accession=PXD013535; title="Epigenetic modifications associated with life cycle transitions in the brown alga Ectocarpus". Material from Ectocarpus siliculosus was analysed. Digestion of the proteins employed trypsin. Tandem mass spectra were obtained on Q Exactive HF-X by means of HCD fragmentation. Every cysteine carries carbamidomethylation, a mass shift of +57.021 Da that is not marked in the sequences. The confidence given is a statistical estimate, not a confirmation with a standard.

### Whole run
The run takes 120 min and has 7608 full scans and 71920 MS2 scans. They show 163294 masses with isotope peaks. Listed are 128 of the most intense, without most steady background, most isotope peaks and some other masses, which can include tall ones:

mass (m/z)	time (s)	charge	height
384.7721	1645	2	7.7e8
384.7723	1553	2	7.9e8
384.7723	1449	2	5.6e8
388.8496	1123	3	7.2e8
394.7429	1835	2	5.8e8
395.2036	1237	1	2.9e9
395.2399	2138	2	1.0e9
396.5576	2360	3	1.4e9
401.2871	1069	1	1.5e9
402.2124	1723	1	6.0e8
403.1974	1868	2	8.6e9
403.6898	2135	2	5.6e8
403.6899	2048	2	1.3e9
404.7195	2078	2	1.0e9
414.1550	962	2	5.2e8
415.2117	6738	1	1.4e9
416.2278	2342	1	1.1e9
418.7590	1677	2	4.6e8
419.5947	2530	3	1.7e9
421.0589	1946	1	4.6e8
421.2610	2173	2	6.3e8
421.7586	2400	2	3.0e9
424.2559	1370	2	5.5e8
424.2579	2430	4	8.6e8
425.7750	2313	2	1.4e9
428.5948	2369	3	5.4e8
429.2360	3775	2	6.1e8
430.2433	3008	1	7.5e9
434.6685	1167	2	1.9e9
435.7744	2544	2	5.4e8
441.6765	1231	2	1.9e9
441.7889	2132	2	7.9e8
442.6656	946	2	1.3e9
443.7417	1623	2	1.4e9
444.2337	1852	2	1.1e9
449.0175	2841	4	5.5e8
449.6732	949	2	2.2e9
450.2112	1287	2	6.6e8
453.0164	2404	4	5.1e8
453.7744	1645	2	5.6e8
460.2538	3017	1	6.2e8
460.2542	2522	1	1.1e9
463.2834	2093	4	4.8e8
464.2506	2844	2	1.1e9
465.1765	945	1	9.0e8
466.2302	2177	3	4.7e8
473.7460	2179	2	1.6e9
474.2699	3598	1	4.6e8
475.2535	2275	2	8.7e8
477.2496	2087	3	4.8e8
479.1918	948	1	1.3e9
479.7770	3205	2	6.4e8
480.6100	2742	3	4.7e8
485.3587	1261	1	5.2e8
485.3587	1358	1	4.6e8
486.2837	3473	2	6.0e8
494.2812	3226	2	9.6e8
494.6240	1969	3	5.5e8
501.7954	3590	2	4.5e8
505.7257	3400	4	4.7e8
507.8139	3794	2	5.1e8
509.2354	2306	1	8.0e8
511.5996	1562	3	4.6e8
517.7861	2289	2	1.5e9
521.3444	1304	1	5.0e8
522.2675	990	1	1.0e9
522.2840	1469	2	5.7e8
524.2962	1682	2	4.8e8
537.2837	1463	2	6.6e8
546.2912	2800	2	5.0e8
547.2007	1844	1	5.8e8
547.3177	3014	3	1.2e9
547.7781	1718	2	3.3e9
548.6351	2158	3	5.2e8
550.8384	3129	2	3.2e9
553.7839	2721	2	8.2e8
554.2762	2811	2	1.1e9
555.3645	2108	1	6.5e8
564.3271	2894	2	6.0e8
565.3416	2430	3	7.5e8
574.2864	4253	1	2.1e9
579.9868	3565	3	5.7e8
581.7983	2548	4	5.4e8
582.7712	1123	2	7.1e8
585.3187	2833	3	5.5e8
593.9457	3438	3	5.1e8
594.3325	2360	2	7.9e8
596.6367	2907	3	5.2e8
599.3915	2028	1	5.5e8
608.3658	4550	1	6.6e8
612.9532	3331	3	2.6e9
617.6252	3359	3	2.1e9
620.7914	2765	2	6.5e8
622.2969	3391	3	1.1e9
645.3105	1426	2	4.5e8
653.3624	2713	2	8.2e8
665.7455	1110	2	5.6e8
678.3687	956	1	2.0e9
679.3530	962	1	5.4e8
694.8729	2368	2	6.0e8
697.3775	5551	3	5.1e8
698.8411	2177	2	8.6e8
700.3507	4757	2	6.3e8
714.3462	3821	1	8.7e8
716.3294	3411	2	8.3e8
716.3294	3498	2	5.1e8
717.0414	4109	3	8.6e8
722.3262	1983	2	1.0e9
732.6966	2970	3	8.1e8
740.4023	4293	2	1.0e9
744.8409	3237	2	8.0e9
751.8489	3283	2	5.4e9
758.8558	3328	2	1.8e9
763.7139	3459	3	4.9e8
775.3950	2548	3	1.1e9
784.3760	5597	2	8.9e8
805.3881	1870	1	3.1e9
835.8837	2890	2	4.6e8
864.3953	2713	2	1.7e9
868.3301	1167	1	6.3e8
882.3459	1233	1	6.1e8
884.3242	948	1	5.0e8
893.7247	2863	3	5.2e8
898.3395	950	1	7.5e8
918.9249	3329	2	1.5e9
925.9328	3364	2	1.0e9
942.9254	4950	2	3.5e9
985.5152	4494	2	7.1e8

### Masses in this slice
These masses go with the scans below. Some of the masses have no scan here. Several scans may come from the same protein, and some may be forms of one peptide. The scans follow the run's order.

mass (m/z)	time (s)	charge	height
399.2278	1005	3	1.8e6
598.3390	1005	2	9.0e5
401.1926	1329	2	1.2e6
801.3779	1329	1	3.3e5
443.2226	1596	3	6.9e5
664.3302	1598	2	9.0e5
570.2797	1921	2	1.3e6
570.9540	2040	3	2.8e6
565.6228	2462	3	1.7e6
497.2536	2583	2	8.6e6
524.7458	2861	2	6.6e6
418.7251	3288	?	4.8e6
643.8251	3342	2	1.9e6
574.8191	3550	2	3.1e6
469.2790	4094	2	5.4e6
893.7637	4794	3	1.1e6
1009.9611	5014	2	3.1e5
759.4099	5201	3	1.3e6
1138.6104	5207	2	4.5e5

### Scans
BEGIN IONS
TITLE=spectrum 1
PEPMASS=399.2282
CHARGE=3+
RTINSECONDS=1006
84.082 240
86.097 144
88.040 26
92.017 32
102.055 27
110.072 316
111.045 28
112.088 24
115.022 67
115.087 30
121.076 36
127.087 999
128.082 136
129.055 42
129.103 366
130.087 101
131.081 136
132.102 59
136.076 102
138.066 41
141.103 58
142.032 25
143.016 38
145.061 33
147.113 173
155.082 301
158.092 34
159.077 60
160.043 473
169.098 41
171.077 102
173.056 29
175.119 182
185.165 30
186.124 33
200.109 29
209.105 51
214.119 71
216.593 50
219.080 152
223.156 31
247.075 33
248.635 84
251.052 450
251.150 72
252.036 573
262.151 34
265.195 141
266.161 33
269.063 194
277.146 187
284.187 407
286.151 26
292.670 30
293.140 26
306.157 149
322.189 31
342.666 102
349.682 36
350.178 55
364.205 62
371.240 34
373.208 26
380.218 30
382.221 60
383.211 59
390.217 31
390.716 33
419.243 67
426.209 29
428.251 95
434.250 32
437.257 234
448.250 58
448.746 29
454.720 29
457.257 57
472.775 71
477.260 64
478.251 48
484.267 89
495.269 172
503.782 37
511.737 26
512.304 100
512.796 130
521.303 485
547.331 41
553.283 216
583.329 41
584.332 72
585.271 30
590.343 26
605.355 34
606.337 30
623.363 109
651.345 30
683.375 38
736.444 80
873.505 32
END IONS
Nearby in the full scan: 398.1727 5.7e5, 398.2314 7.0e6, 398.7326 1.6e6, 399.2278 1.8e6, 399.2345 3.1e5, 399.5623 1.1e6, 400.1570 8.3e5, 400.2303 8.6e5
Plausible peptides:
1. GPPAHLKPNHK	firm
Source protein: Similar to Solute carrier family 25 (Mitochondrial carrier citrate transporter), member 1 (Esi_0166_0030, D7FMB0)
Peak identities: 147.11 = y1, 495.27 = y4, 623.36 = y5, 736.44 = y6, 873.51 = y7, 437.26 = y7^2, 472.78 = y8^2, 521.30 = y9^2, 380.22 = y10^3, 155.08 = b2, 129.10 = y1-H2O, 130.09 = y1-NH3, 266.16 = y2-H2O, 477.26 = y4-H2O, 606.34 = y5-NH3, 127.09 = a2, 306.16 = internal PAH, 322.19 = internal AHL, 419.24 = internal PAHL, 84.08 = imm K-NH3, 86.10 = imm L/I, 110.07 = imm H

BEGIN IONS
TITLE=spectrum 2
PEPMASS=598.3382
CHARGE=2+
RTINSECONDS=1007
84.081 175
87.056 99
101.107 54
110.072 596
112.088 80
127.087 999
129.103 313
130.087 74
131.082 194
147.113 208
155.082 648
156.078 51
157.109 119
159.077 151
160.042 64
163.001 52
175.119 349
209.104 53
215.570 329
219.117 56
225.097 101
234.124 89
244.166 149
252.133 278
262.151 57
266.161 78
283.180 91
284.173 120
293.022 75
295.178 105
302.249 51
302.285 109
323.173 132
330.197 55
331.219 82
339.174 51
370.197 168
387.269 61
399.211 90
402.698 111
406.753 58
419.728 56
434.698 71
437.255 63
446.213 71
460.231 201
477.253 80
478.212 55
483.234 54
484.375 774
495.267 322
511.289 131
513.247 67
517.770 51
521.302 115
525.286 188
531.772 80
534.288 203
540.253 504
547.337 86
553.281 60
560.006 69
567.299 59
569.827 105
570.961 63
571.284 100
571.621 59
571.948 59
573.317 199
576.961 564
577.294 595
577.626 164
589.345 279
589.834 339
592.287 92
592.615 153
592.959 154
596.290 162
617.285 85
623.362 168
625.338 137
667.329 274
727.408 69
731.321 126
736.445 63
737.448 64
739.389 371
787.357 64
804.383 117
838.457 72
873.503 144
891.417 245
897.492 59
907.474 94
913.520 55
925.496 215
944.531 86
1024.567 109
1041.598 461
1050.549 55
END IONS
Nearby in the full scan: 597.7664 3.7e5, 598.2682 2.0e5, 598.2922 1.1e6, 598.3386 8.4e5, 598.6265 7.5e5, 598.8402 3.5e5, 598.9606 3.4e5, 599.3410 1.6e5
The same neutral mass as scan 1, at another charge and at about the same time. The peaks in common include that scan's b2, y1, y4, y5, y6, y7, y7^2 and y9^2.
Plausible peptides:
1. GPPAHLKPNHK	firm
Source protein: Similar to Solute carrier family 25 (Mitochondrial carrier citrate transporter), member 1 (Esi_0166_0030, D7FMB0)
Peak identities: 147.11 = y1, 284.17 = y2, 495.27 = y4, 623.36 = y5, 736.45 = y6, 873.50 = y7, 437.26 = y7^2, 944.53 = y8, 1041.60 = y9, 521.30 = y9^2, 569.83 = y10^2, 155.08 = b2, 252.13 = b3, 323.17 = b4, 460.23 = b5, 573.32 = b6, 525.29 = b10^2, 129.10 = y1-H2O, 130.09 = y1-NH3, 266.16 = y2-H2O, 1024.57 = y9-NH3, 234.12 = b3-H2O, 127.09 = a2, 295.18 = a4, 589.83 = parent-NH3^2, 547.34 = internal PAHLK, 84.08 = imm K-NH3, 87.06 = imm N, 101.11 = imm K, 110.07 = imm H

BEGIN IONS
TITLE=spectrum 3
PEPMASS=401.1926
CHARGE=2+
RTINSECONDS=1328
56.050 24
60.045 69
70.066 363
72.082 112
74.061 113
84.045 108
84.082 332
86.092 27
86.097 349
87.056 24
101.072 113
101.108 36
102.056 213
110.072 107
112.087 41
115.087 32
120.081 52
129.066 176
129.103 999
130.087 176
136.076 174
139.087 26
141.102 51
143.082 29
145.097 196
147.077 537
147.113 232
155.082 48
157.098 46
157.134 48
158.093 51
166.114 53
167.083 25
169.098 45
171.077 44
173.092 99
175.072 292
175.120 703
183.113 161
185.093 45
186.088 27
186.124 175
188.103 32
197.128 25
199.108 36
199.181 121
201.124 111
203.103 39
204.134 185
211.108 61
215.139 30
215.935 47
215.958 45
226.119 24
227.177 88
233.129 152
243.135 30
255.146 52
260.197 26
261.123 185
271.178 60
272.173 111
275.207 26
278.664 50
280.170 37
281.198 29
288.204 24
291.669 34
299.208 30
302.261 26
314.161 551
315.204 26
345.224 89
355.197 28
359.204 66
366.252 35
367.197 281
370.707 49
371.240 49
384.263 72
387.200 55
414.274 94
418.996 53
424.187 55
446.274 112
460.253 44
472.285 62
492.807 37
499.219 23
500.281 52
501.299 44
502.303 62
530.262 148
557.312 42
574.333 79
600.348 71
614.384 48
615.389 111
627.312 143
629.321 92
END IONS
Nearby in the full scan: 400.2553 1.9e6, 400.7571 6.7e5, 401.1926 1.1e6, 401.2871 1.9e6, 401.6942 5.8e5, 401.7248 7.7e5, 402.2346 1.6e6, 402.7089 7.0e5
Plausible peptides:
1. SSPYYGK	good
Source protein: Similar to Solute carrier family 25 (Mitochondrial carrier citrate transporter), member 1 (Esi_0166_0030, D7FMB0)
Peak identities: 147.11 = y1, 204.13 = y2, 367.20 = y3, 530.26 = y4, 627.31 = y5, 314.16 = y5^2, 175.07 = b2, 129.10 = y1-H2O, 130.09 = y1-NH3, 186.12 = y2-H2O, 60.05 = a1, 147.08 = a2, 424.19 = internal PYY, 70.07 = imm P, 84.08 = imm K-NH3, 101.11 = imm K, 136.08 = imm Y

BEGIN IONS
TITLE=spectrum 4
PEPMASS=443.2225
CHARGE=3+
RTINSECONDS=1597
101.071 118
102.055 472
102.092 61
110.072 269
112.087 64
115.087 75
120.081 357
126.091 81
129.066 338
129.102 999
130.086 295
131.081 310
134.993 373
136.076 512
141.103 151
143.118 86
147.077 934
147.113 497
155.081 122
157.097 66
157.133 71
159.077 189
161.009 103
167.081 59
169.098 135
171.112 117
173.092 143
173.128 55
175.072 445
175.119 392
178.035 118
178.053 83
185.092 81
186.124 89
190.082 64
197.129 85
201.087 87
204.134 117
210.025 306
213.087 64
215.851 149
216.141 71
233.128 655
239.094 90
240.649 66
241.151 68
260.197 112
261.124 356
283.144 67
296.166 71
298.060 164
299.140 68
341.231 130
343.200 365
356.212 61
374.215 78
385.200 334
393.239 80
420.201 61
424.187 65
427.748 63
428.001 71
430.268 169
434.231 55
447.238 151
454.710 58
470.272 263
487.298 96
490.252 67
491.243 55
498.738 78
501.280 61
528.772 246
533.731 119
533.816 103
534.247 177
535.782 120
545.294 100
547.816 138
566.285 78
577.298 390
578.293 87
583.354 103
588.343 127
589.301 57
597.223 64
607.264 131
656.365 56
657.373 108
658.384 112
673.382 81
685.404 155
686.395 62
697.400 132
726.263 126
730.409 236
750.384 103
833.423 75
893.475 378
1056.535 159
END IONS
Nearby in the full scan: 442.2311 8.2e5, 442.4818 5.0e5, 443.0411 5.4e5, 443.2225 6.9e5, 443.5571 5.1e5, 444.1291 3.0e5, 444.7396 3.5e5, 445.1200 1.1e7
Against scan 3, this peptide measures about 526.28 Da heavier. The peaks in common include that scan's b2 and y1. Moved by the same mass, divided by the ion's charge: scan 3's y2 to 730.41 (y7 here), y3 to 893.48 (y8 here), y4 to 1056.54 (y9 here), y5^2 to 577.30 (y10^2 here).
Plausible peptides:
1. SSPYYGKDSPVK	firm
Source protein: Similar to Solute carrier family 25 (Mitochondrial carrier citrate transporter), member 1 (Esi_0166_0030, D7FMB0)
Peak identities: 147.11 = y1, 430.27 = y4, 545.29 = y5, 673.38 = y6, 730.41 = y7, 893.48 = y8, 447.24 = y8^2, 1056.54 = y9, 528.77 = y9^2, 577.30 = y10^2, 385.20 = y10^3, 175.07 = b2, 129.10 = y1-H2O, 130.09 = y1-NH3, 656.37 = y6-NH3, 147.08 = a2, 424.19 = internal PYY, 136.08 = imm Y

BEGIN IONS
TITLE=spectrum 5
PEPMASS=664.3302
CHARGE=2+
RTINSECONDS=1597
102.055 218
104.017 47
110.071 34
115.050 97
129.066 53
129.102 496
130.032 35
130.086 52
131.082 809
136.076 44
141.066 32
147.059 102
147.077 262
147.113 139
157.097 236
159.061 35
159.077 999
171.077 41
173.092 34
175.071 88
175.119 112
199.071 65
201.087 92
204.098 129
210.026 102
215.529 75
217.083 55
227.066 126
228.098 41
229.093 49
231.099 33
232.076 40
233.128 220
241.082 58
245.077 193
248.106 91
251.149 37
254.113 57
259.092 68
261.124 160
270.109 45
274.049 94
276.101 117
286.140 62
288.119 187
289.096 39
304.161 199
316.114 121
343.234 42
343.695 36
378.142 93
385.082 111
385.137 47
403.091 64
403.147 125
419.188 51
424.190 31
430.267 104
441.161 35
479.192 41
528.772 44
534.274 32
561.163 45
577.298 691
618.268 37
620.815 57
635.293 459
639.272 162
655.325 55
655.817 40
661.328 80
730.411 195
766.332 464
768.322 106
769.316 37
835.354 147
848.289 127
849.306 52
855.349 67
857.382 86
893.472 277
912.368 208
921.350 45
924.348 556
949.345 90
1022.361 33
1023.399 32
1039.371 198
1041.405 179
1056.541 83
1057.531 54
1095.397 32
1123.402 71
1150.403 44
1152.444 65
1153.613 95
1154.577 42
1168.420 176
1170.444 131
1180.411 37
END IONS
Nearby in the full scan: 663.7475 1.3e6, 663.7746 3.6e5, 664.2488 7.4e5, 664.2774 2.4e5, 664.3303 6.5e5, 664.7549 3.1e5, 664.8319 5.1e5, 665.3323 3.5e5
Same neutral mass as scan 4, in a different charge state and at about the same time. Recurring here: scan 4's b2, y1, y4, y7, y8, y9, y9^2 and y10^2.
Plausible peptides:
1. SSPYYGKDSPVK	firm
Source protein: Similar to Solute carrier family 25 (Mitochondrial carrier citrate transporter), member 1 (Esi_0166_0030, D7FMB0)
Peak identities: 147.11 = y1, 343.23 = y3, 430.27 = y4, 730.41 = y7, 893.47 = y8, 1056.54 = y9, 528.77 = y9^2, 577.30 = y10^2, 620.82 = y11^2, 175.07 = b2, 129.10 = y1-H2O, 130.09 = y1-NH3, 254.11 = b3-H2O, 147.08 = a2, 655.33 = parent-H2O^2, 655.82 = parent-NH3^2, 424.19 = internal PYY, 136.08 = imm Y
Probably co-isolated: GVEEGSEGYDER/2 at m/z 663.77, with 157.10 = b2, 175.12 = y1, 286.14 = b3, 304.16 = y2, 419.19 = y3, 639.27 = y5, 855.35 = y7, 912.37 = y8

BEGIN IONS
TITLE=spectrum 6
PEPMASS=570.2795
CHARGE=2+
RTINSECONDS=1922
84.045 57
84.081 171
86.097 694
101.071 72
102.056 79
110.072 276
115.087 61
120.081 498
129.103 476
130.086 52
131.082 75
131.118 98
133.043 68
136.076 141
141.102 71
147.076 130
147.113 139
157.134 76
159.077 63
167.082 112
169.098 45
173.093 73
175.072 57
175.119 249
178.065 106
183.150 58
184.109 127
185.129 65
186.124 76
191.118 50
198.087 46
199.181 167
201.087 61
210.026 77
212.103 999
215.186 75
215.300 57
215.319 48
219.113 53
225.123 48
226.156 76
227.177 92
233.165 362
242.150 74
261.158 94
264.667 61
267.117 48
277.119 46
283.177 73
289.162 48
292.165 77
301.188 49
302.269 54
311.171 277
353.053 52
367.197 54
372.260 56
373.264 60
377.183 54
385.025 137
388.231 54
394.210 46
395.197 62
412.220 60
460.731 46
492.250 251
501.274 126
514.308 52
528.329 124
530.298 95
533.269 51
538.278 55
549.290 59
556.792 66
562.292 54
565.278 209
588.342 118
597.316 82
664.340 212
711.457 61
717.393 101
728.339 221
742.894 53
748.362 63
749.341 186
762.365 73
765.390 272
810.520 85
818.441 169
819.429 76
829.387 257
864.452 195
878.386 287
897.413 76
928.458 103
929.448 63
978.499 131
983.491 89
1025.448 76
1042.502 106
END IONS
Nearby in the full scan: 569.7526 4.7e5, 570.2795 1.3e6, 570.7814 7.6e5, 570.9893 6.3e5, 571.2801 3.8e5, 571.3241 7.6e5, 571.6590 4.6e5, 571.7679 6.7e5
Plausible peptides:
1. PNVTYGSVM(+15.99)R	firm
Source protein: Similar to Solute carrier family 25 (Mitochondrial carrier citrate transporter), member 1 (Esi_0166_0030, D7FMB0)
Peak identities: 175.12 = y1, 565.28 = y5, 728.34 = y6, 829.39 = y7, 928.46 = y8, 1042.50 = y9, 212.10 = b2, 311.17 = b3, 412.22 = b4, 664.34 = y6-CH4SO, 765.39 = y7-CH4SO, 978.50 = y9-CH4SO, 394.21 = b4-H2O, 395.20 = b4-NH3, 184.11 = a2, 283.18 = a3, 538.28 = parent-CH4SO^2, 136.08 = imm Y

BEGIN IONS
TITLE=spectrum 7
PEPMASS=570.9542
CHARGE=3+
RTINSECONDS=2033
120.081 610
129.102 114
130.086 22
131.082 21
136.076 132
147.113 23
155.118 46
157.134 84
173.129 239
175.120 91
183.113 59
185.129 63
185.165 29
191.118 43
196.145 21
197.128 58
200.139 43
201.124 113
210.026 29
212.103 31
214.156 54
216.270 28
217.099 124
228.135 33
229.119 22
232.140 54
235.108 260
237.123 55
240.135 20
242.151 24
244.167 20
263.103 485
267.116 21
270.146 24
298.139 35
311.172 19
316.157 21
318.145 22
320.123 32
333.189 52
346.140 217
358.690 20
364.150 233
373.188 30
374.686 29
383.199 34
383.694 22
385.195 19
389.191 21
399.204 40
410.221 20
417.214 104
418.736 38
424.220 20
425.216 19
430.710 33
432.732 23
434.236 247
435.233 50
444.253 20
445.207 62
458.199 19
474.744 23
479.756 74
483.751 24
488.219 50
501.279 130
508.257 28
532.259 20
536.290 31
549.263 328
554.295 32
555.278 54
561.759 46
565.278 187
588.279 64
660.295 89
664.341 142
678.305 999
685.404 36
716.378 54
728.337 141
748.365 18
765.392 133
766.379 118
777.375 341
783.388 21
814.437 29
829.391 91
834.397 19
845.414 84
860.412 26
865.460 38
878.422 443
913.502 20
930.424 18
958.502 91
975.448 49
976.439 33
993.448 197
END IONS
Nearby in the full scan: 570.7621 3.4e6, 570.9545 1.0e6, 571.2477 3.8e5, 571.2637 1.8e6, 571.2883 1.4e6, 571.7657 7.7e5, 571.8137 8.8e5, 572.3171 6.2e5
Relative to scan 6, this peptide measures about 571.30 Da heavier. Recurring here: that scan's y1, y5, y6 and y7.
Plausible peptides:
1. QLSKDPNVTYGSVM(+15.99)R	good
Source protein: Similar to Solute carrier family 25 (Mitochondrial carrier citrate transporter), member 1 (Esi_0166_0030, D7FMB0)
Peak identities: 175.12 = y1, 508.26 = y4, 565.28 = y5, 728.34 = y6, 829.39 = y7, 242.15 = b2, 501.28 = y5-CH4SO, 664.34 = y6-CH4SO, 311.17 = b3-H2O, 554.30 = b5-H2O, 555.28 = b5-NH3, 765.39 = b7-H2O, 766.38 = b7-NH3, 383.20 = b7-H2O^2, 383.69 = b7-NH3^2, 432.73 = b8-H2O^2, 483.75 = b9-NH3^2, 214.16 = a2, 136.08 = imm Y
Probably co-isolated: FDTVEDTTGR/2 at m/z 570.76, with 232.14 = y2, 263.10 = b2, 333.19 = y3, 364.15 = b3, 434.24 = y4, 549.26 = y5, 678.31 = y6, 777.38 = y7, 878.42 = y8, 993.45 = y9

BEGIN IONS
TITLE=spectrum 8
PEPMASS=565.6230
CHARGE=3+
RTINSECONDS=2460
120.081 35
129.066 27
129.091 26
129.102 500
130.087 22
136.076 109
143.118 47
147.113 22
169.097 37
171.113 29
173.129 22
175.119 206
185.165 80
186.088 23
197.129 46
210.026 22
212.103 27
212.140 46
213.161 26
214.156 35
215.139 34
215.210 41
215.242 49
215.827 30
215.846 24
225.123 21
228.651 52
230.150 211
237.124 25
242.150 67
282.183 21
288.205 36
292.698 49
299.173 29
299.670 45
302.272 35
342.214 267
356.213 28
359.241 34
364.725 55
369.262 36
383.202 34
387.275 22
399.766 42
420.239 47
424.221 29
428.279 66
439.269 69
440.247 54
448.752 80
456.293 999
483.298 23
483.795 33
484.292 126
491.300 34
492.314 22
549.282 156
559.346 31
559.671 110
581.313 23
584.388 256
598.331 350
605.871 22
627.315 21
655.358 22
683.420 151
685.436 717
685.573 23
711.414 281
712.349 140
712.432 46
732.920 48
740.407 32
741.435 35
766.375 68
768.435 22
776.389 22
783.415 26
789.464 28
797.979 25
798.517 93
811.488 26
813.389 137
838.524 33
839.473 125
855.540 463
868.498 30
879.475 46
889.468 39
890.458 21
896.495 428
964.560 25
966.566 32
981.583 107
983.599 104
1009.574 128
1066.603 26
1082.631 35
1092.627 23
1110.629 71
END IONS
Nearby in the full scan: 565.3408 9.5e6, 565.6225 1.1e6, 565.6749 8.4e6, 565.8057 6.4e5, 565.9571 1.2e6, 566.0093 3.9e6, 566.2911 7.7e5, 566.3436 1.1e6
Against scan 7, this peptide measures about 15.99 Da lighter. Shared peaks include scan 7's b2 and y1. Moved by the same mass: scan 7's y5 to 549.28, y6 to 712.35, y7 to 813.39.
Plausible peptides:
1. QLSKDPNVTYGSVMR	good
Source protein: Similar to Solute carrier family 25 (Mitochondrial carrier citrate transporter), member 1 (Esi_0166_0030, D7FMB0)
Peak identities: 175.12 = y1, 549.28 = y5, 712.35 = y6, 813.39 = y7, 242.15 = b2, 225.12 = b2-NH3, 439.27 = b4-H2O, 440.25 = b4-NH3, 766.38 = b7-NH3, 383.20 = b7-H2O^2, 214.16 = a2, 136.08 = imm Y
Probably co-isolated: VLRDNIQGITKPAIR/3 at m/z 565.34, with 213.16 = b2, 288.21 = y2, 359.24 = y3, 369.26 = b3, 456.29 = y4, 584.39 = y5, 598.33 = b5, 685.44 = y6, 711.41 = b6, 798.52 = y7, 839.47 = b7, 855.54 = y8, 896.50 = b8, 983.60 = y9, 1009.57 = b9, 1110.63 = b10

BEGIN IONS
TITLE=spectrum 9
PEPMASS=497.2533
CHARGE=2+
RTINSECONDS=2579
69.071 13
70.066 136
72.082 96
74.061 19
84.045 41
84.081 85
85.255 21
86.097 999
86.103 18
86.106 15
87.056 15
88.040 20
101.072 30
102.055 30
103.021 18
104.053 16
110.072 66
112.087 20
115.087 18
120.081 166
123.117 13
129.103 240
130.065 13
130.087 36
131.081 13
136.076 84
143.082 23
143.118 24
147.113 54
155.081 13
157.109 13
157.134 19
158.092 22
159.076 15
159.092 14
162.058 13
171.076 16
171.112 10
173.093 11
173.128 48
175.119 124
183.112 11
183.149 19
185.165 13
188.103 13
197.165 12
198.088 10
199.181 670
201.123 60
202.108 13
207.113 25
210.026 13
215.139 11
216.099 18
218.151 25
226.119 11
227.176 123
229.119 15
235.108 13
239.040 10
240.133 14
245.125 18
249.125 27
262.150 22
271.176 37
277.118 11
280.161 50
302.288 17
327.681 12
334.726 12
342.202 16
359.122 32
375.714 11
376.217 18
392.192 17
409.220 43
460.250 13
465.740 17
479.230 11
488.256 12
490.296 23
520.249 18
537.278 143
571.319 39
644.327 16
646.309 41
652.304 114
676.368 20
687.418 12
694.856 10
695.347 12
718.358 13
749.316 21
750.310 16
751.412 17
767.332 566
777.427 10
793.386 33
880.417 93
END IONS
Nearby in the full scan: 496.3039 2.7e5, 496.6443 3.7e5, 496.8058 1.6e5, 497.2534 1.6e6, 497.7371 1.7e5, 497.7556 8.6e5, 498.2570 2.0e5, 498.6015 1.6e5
Plausible peptides:
1. LIDDQFSR	firm
Source protein: Similar to Solute carrier family 25 (Mitochondrial carrier citrate transporter), member 1 (Esi_0166_0030, D7FMB0)
Peak identities: 175.12 = y1, 262.15 = y2, 409.22 = y3, 537.28 = y4, 652.30 = y5, 767.33 = y6, 880.42 = y7, 227.18 = b2, 342.20 = b3, 157.11 = y1-H2O, 158.09 = y1-NH3, 245.13 = y2-NH3, 392.19 = y3-NH3, 520.25 = y4-NH3, 749.32 = y6-H2O, 750.31 = y6-NH3, 199.18 = a2, 201.12 = internal ID-CO, 207.11 = internal FS-CO, 229.12 = internal ID, 235.11 = internal FS, 359.12 = internal DDQ, 84.05 = imm Q-NH3, 86.10 = imm L/I, 88.04 = imm D, 101.07 = imm Q, 112.09 = imm R-NH3, 120.08 = imm F

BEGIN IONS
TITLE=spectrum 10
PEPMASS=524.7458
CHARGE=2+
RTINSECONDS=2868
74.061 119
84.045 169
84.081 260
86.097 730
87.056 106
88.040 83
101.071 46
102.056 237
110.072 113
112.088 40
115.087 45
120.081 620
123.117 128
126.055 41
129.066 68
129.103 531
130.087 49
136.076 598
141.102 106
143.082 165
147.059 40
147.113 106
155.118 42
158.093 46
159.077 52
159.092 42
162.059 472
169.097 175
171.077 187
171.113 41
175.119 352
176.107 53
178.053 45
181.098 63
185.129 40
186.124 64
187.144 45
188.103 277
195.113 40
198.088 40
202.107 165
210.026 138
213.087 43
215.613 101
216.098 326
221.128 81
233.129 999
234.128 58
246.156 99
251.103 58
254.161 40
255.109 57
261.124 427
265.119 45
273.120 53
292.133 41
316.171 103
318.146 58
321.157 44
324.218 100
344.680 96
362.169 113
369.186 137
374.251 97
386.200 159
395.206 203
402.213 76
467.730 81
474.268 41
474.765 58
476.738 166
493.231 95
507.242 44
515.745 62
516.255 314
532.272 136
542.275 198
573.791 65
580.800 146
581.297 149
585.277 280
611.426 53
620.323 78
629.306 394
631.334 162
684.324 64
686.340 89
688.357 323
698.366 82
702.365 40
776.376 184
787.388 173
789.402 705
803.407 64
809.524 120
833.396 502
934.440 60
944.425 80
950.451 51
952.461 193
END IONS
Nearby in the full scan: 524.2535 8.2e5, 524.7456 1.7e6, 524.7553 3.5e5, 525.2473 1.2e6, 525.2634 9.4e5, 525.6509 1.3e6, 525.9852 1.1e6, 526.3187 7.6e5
Plausible peptides:
1. NTGFSGFYR	firm
Source protein: Similar to Solute carrier family 25 (Mitochondrial carrier citrate transporter), member 1 (Esi_0166_0030, D7FMB0)
Peak identities: 175.12 = y1, 542.28 = y4, 629.31 = y5, 776.38 = y6, 833.40 = y7, 934.44 = y8, 467.73 = y8^2, 216.10 = b2, 273.12 = b3, 158.09 = y1-NH3, 321.16 = y2-NH3, 198.09 = b2-H2O, 255.11 = b3-H2O, 87.06 = a1, 188.10 = a2, 515.75 = parent-H2O^2, 74.06 = imm T, 112.09 = imm R-NH3, 120.08 = imm F, 136.08 = imm Y

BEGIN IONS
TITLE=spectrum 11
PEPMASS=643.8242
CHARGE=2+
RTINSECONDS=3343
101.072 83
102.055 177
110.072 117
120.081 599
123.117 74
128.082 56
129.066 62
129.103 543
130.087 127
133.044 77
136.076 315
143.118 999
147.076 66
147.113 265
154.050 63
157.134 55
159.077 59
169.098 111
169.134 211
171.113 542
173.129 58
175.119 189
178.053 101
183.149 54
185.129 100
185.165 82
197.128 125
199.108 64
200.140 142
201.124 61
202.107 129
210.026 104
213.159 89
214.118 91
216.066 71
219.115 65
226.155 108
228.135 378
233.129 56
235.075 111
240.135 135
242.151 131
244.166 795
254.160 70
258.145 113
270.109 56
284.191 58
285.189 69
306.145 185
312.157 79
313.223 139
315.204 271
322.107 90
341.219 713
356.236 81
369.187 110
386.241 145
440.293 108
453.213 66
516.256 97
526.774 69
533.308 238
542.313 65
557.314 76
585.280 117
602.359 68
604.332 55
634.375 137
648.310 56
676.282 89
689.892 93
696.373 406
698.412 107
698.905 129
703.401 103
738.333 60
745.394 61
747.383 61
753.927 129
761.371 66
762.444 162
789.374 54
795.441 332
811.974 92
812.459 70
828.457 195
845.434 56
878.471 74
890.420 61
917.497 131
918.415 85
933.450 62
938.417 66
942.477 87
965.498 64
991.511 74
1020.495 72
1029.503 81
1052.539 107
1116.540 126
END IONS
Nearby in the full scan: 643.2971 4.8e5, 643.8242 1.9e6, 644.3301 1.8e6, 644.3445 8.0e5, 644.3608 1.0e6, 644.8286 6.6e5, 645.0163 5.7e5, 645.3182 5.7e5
Plausible peptides:
1. GLSSM(+15.99)VYFAAPK	firm
Source protein: Similar to Solute carrier family 25 (Mitochondrial carrier citrate transporter), member 1 (Esi_0166_0030, D7FMB0)
Peak identities: 147.11 = y1, 244.17 = y2, 315.20 = y3, 386.24 = y4, 533.31 = y5, 696.37 = y6, 795.44 = y7, 942.48 = y8, 1029.50 = y9, 1116.54 = y10, 171.11 = b2, 258.15 = b3, 129.10 = y1-H2O, 130.09 = y1-NH3, 226.16 = y2-H2O, 1052.54 = y10-CH4SO, 240.14 = b3-H2O, 143.12 = a2, 322.11 = internal SSM(+15.99), 453.21 = internal YFAA, 120.08 = imm F, 136.08 = imm Y

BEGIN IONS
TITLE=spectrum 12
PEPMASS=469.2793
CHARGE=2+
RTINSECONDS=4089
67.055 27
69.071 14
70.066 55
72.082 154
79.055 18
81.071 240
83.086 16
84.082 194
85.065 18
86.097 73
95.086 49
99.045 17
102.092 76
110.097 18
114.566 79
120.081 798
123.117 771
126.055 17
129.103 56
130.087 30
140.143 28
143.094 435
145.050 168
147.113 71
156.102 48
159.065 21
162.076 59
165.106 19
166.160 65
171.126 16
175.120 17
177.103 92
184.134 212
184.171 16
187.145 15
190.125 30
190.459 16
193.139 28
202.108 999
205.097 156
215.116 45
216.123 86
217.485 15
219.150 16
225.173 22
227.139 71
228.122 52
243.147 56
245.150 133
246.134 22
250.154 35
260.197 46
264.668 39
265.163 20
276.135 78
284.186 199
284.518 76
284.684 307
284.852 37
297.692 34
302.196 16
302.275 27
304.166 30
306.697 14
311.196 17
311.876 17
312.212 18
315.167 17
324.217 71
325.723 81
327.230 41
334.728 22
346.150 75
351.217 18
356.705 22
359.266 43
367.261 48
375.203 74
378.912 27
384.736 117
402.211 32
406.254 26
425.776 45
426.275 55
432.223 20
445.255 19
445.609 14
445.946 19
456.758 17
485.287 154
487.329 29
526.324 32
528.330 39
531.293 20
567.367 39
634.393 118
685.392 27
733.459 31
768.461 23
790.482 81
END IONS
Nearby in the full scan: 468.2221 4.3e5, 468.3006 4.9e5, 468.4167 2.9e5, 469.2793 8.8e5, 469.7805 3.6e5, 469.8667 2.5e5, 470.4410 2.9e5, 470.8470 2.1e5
Plausible peptides:
1. FGVFQVLK	firm
Source protein: Similar to Solute carrier family 25 (Mitochondrial carrier citrate transporter), member 1 (Esi_0166_0030, D7FMB0)
Peak identities: 147.11 = y1, 260.20 = y2, 359.27 = y3, 487.33 = y4, 634.39 = y5, 733.46 = y6, 790.48 = y7, 205.10 = b2, 304.17 = b3, 129.10 = y1-H2O, 130.09 = y1-NH3, 177.10 = a2, 375.20 = internal VFQ, 432.22 = internal GVFQ, 72.08 = imm V, 84.08 = imm K-NH3, 86.10 = imm L/I, 120.08 = imm F

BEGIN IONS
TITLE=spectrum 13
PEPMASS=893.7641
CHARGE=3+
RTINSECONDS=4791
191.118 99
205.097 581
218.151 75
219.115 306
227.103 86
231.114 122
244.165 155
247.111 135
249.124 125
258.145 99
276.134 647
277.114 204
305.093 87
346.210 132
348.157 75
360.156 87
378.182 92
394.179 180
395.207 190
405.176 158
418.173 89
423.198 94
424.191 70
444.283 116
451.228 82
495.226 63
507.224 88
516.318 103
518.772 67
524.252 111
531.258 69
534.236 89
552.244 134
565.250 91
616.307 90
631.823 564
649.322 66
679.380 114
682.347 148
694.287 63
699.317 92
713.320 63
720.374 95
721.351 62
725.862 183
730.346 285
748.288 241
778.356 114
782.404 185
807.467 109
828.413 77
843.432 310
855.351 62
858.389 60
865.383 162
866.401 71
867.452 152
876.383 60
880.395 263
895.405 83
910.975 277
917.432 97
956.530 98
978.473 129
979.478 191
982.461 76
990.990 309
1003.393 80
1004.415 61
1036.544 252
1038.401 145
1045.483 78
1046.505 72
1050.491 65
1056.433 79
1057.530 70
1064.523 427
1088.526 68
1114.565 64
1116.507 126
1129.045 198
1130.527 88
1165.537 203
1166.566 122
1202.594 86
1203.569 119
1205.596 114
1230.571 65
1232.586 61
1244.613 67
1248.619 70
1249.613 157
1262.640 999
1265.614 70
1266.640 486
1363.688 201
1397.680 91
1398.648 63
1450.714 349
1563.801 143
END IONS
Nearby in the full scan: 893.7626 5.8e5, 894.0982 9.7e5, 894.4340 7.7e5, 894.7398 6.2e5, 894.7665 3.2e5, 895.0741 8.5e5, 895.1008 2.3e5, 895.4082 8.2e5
Plausible peptides:
1. FGAFEFCSGLLSTPEGGDKYGLGAAK	firm
Source protein: Similar to Solute carrier family 25 (Mitochondrial carrier citrate transporter), member 1 (Esi_0166_0030, D7FMB0)
Peak identities: 218.15 = y2, 346.21 = y4, 516.32 = y6, 679.38 = y7, 807.47 = y8, 1036.54 = y11, 518.77 = y11^2, 1262.64 = y13, 631.82 = y13^2, 1363.69 = y14, 682.35 = y14^2, 1450.71 = y15, 725.86 = y15^2, 1563.80 = y16, 782.40 = y16^2, 867.45 = y18^2, 910.98 = y19^2, 990.99 = y20^2, 1064.52 = y21^2, 1129.05 = y22^2, 205.10 = b2, 276.13 = b3, 423.20 = b4, 552.24 = b5, 699.32 = b6, 1003.39 = b9, 534.24 = b5-H2O, 395.21 = a4, 524.25 = a5, 227.10 = internal PE, 258.15 = internal SGL, 305.09 = internal CSG, 348.16 = internal AFE, 405.18 = internal GAFE, 418.17 = internal CSGL, 495.23 = internal AFEF

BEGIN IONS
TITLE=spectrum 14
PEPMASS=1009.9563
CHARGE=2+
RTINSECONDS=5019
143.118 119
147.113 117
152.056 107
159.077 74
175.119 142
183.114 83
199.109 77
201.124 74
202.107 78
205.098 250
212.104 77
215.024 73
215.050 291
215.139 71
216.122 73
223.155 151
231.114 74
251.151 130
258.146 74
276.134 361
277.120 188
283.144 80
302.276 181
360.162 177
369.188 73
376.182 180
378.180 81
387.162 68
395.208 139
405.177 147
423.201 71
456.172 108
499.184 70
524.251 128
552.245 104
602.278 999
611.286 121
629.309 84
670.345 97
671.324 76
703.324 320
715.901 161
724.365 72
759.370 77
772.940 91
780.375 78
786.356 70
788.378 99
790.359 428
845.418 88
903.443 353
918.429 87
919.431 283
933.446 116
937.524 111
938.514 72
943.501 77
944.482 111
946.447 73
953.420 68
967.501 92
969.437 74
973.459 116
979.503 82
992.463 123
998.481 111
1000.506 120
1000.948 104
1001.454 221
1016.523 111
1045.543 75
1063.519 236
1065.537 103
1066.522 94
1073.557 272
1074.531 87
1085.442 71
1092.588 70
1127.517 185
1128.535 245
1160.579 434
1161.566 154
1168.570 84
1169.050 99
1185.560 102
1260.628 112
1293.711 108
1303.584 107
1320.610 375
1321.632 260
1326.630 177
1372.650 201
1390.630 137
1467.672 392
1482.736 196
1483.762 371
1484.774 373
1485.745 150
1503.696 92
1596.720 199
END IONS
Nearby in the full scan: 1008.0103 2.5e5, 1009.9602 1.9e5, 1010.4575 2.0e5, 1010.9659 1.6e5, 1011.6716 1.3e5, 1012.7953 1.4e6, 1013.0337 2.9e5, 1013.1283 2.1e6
Relative to scan 13, this peptide measures about 660.37 Da lighter. The peaks in common include that scan's b2, b3, b4 and b5. Moved by the same mass: that scan's y11 to 376.18 (y4 here), y13 to 602.28 (y6 here), y14 to 703.32 (y7 here), y15 to 790.36 (y8 here), y16 to 903.44 (y9 here).
Plausible peptides:
1. FGAFEFCSGLLSTPEGGDK	good
Source protein: Similar to Solute carrier family 25 (Mitochondrial carrier citrate transporter), member 1 (Esi_0166_0030, D7FMB0)
Peak identities: 147.11 = y1, 376.18 = y4, 602.28 = y6, 703.32 = y7, 790.36 = y8, 903.44 = y9, 1016.52 = y10, 1073.56 = y11, 1160.58 = y12, 1320.61 = y13, 1467.67 = y14, 1596.72 = y15, 205.10 = b2, 276.13 = b3, 423.20 = b4, 552.25 = b5, 1303.58 = y13-NH3, 395.21 = a4, 524.25 = a5, 1000.95 = parent-H2O^2, 1001.45 = parent-NH3^2, 258.15 = internal SGL, 405.18 = internal GAFE, 456.17 = internal PEGGD

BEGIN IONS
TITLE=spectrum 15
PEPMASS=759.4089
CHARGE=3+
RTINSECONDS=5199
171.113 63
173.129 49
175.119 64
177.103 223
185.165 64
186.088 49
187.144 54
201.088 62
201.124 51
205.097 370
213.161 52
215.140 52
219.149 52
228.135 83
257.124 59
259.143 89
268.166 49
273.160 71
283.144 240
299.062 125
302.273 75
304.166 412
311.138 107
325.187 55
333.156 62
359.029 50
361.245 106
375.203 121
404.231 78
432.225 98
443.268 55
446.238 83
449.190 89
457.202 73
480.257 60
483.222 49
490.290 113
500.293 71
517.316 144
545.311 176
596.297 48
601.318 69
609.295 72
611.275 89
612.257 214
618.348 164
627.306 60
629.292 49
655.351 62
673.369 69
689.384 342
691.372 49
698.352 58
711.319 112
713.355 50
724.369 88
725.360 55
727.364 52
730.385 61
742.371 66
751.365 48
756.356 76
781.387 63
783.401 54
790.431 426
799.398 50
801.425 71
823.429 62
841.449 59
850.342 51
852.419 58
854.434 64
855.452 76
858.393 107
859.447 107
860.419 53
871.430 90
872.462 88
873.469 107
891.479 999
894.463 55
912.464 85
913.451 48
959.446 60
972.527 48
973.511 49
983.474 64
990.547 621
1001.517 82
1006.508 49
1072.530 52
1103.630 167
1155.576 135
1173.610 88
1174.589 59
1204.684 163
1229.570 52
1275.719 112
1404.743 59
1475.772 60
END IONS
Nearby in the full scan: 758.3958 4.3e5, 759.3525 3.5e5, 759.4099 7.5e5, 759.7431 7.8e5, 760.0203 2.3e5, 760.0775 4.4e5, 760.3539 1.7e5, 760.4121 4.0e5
Plausible peptides:
1. GFVAGLGAGAAEATLVTTAQETIK	firm
Source protein: Similar to Solute carrier family 25 (Mitochondrial carrier citrate transporter), member 1 (Esi_0166_0030, D7FMB0)
Peak identities: 361.25 = y3, 490.29 = y4, 618.35 = y5, 689.38 = y6, 790.43 = y7, 891.48 = y8, 446.24 = y8^2, 990.55 = y9, 1103.63 = y10, 1204.68 = y11, 1275.72 = y12, 1404.74 = y13, 205.10 = b2, 304.17 = b3, 375.20 = b4, 432.23 = b5, 545.31 = b6, 673.37 = b8, 730.39 = b9, 801.43 = b10, 872.46 = b11, 1001.52 = b12, 1072.53 = b13, 601.32 = y5-NH3, 873.47 = y8-H2O, 972.53 = y9-H2O, 973.51 = y9-NH3, 655.35 = b8-H2O, 1155.58 = b14-H2O, 177.10 = a2, 404.23 = a5, 517.32 = a6, 171.11 = internal VA, 173.13 = internal VT-CO, 185.17 = internal LV-CO, 186.09 = internal GAG, 187.14 = internal TL-CO, 201.09 = internal AE, 201.12 = internal VT, 213.16 = internal LV, 215.14 = internal TL, 228.14 = internal VAG, 257.12 = internal GAGA

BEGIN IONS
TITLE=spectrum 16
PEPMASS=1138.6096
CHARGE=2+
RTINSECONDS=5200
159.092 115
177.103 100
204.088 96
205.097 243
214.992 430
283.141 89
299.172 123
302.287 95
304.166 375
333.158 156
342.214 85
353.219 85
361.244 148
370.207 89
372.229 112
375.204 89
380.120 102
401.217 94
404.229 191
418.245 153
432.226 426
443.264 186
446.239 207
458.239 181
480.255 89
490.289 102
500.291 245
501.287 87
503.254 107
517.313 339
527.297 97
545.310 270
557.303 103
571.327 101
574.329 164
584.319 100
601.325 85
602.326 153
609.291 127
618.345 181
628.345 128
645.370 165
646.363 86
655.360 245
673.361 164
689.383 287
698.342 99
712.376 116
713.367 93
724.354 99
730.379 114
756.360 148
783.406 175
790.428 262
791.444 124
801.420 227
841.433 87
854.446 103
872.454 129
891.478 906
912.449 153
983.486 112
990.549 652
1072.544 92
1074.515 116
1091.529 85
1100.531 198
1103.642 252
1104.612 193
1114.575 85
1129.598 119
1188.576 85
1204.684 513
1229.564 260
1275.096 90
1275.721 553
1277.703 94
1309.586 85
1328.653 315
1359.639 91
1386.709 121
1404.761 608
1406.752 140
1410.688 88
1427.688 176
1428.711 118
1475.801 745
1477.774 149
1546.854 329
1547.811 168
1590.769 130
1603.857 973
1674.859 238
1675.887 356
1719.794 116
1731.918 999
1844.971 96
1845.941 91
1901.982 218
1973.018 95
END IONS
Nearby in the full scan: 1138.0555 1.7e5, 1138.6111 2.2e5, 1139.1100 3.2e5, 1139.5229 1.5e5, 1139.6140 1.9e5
The same neutral mass as scan 15, in a different charge state and at about the same time. Recurring here: that scan's y6, y7, y8, y9, y10, y11, y12 and y13.
Plausible peptides:
1. GFVAGLGAGAAEATLVTTAQETIK	firm
Source protein: Similar to Solute carrier family 25 (Mitochondrial carrier citrate transporter), member 1 (Esi_0166_0030, D7FMB0)
Peak identities: 361.24 = y3, 490.29 = y4, 618.35 = y5, 689.38 = y6, 790.43 = y7, 891.48 = y8, 990.55 = y9, 1103.64 = y10, 1204.68 = y11, 1275.72 = y12, 1404.76 = y13, 1475.80 = y14, 1546.85 = y15, 1603.86 = y16, 1674.86 = y17, 1731.92 = y18, 1844.97 = y19, 1901.98 = y20, 1973.02 = y21, 205.10 = b2, 304.17 = b3, 375.20 = b4, 432.23 = b5, 545.31 = b6, 602.33 = b7, 673.36 = b8, 730.38 = b9, 801.42 = b10, 872.45 = b11, 1072.54 = b13, 601.33 = y5-NH3, 527.30 = b6-H2O, 584.32 = b7-H2O, 655.36 = b8-H2O, 712.38 = b9-H2O, 783.41 = b10-H2O, 854.45 = b11-H2O, 983.49 = b12-H2O, 177.10 = a2, 404.23 = a5, 517.31 = a6, 645.37 = a8, 1129.60 = parent-H2O^2, 299.17 = internal AGLG

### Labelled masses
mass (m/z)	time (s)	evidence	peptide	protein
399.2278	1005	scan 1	GPPAHLKPNHK	Similar to Solute carrier family 25 (Mitochondrial carrier citrate transporter), member 1 (D7FMB0)
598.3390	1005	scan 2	GPPAHLKPNHK	Similar to Solute carrier family 25 (Mitochondrial carrier citrate transporter), member 1 (D7FMB0)
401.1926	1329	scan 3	SSPYYGK	Similar to Solute carrier family 25 (Mitochondrial carrier citrate transporter), member 1 (D7FMB0)
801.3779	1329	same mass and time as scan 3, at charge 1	SSPYYGK	Similar to Solute carrier family 25 (Mitochondrial carrier citrate transporter), member 1 (D7FMB0)
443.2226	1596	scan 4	SSPYYGKDSPVK	Similar to Solute carrier family 25 (Mitochondrial carrier citrate transporter), member 1 (D7FMB0)
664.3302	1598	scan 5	SSPYYGKDSPVK	Similar to Solute carrier family 25 (Mitochondrial carrier citrate transporter), member 1 (D7FMB0)
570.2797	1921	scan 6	PNVTYGSVM(+15.99)R	Similar to Solute carrier family 25 (Mitochondrial carrier citrate transporter), member 1 (D7FMB0)
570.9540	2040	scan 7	QLSKDPNVTYGSVM(+15.99)R	Similar to Solute carrier family 25 (Mitochondrial carrier citrate transporter), member 1 (D7FMB0)
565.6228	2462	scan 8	QLSKDPNVTYGSVMR	Similar to Solute carrier family 25 (Mitochondrial carrier citrate transporter), member 1 (D7FMB0)
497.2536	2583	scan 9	LIDDQFSR	Similar to Solute carrier family 25 (Mitochondrial carrier citrate transporter), member 1 (D7FMB0)
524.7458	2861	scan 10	NTGFSGFYR	Similar to Solute carrier family 25 (Mitochondrial carrier citrate transporter), member 1 (D7FMB0)
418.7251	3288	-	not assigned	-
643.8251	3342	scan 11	GLSSM(+15.99)VYFAAPK	Similar to Solute carrier family 25 (Mitochondrial carrier citrate transporter), member 1 (D7FMB0)
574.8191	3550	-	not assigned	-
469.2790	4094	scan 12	FGVFQVLK	Similar to Solute carrier family 25 (Mitochondrial carrier citrate transporter), member 1 (D7FMB0)
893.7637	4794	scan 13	FGAFEFCSGLLSTPEGGDKYGLGAAK	Similar to Solute carrier family 25 (Mitochondrial carrier citrate transporter), member 1 (D7FMB0)
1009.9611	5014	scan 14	FGAFEFCSGLLSTPEGGDK	Similar to Solute carrier family 25 (Mitochondrial carrier citrate transporter), member 1 (D7FMB0)
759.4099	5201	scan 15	GFVAGLGAGAAEATLVTTAQETIK	Similar to Solute carrier family 25 (Mitochondrial carrier citrate transporter), member 1 (D7FMB0)
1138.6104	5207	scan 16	GFVAGLGAGAAEATLVTTAQETIK	Similar to Solute carrier family 25 (Mitochondrial carrier citrate transporter), member 1 (D7FMB0)

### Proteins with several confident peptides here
- Scans 1, 2, 3, 4, 5, 6, 7, 8, 9, 10, 11, 12, 13, 14, 15 and 16: 12 peptides of Similar to Solute carrier family 25 (Mitochondrial carrier citrate transporter), member 1 (Esi_0166_0030, D7FMB0). These scans cover residues 2-12, 41-55, 60-80, 85-134, 137-144 and 184-203 of its 292 residues.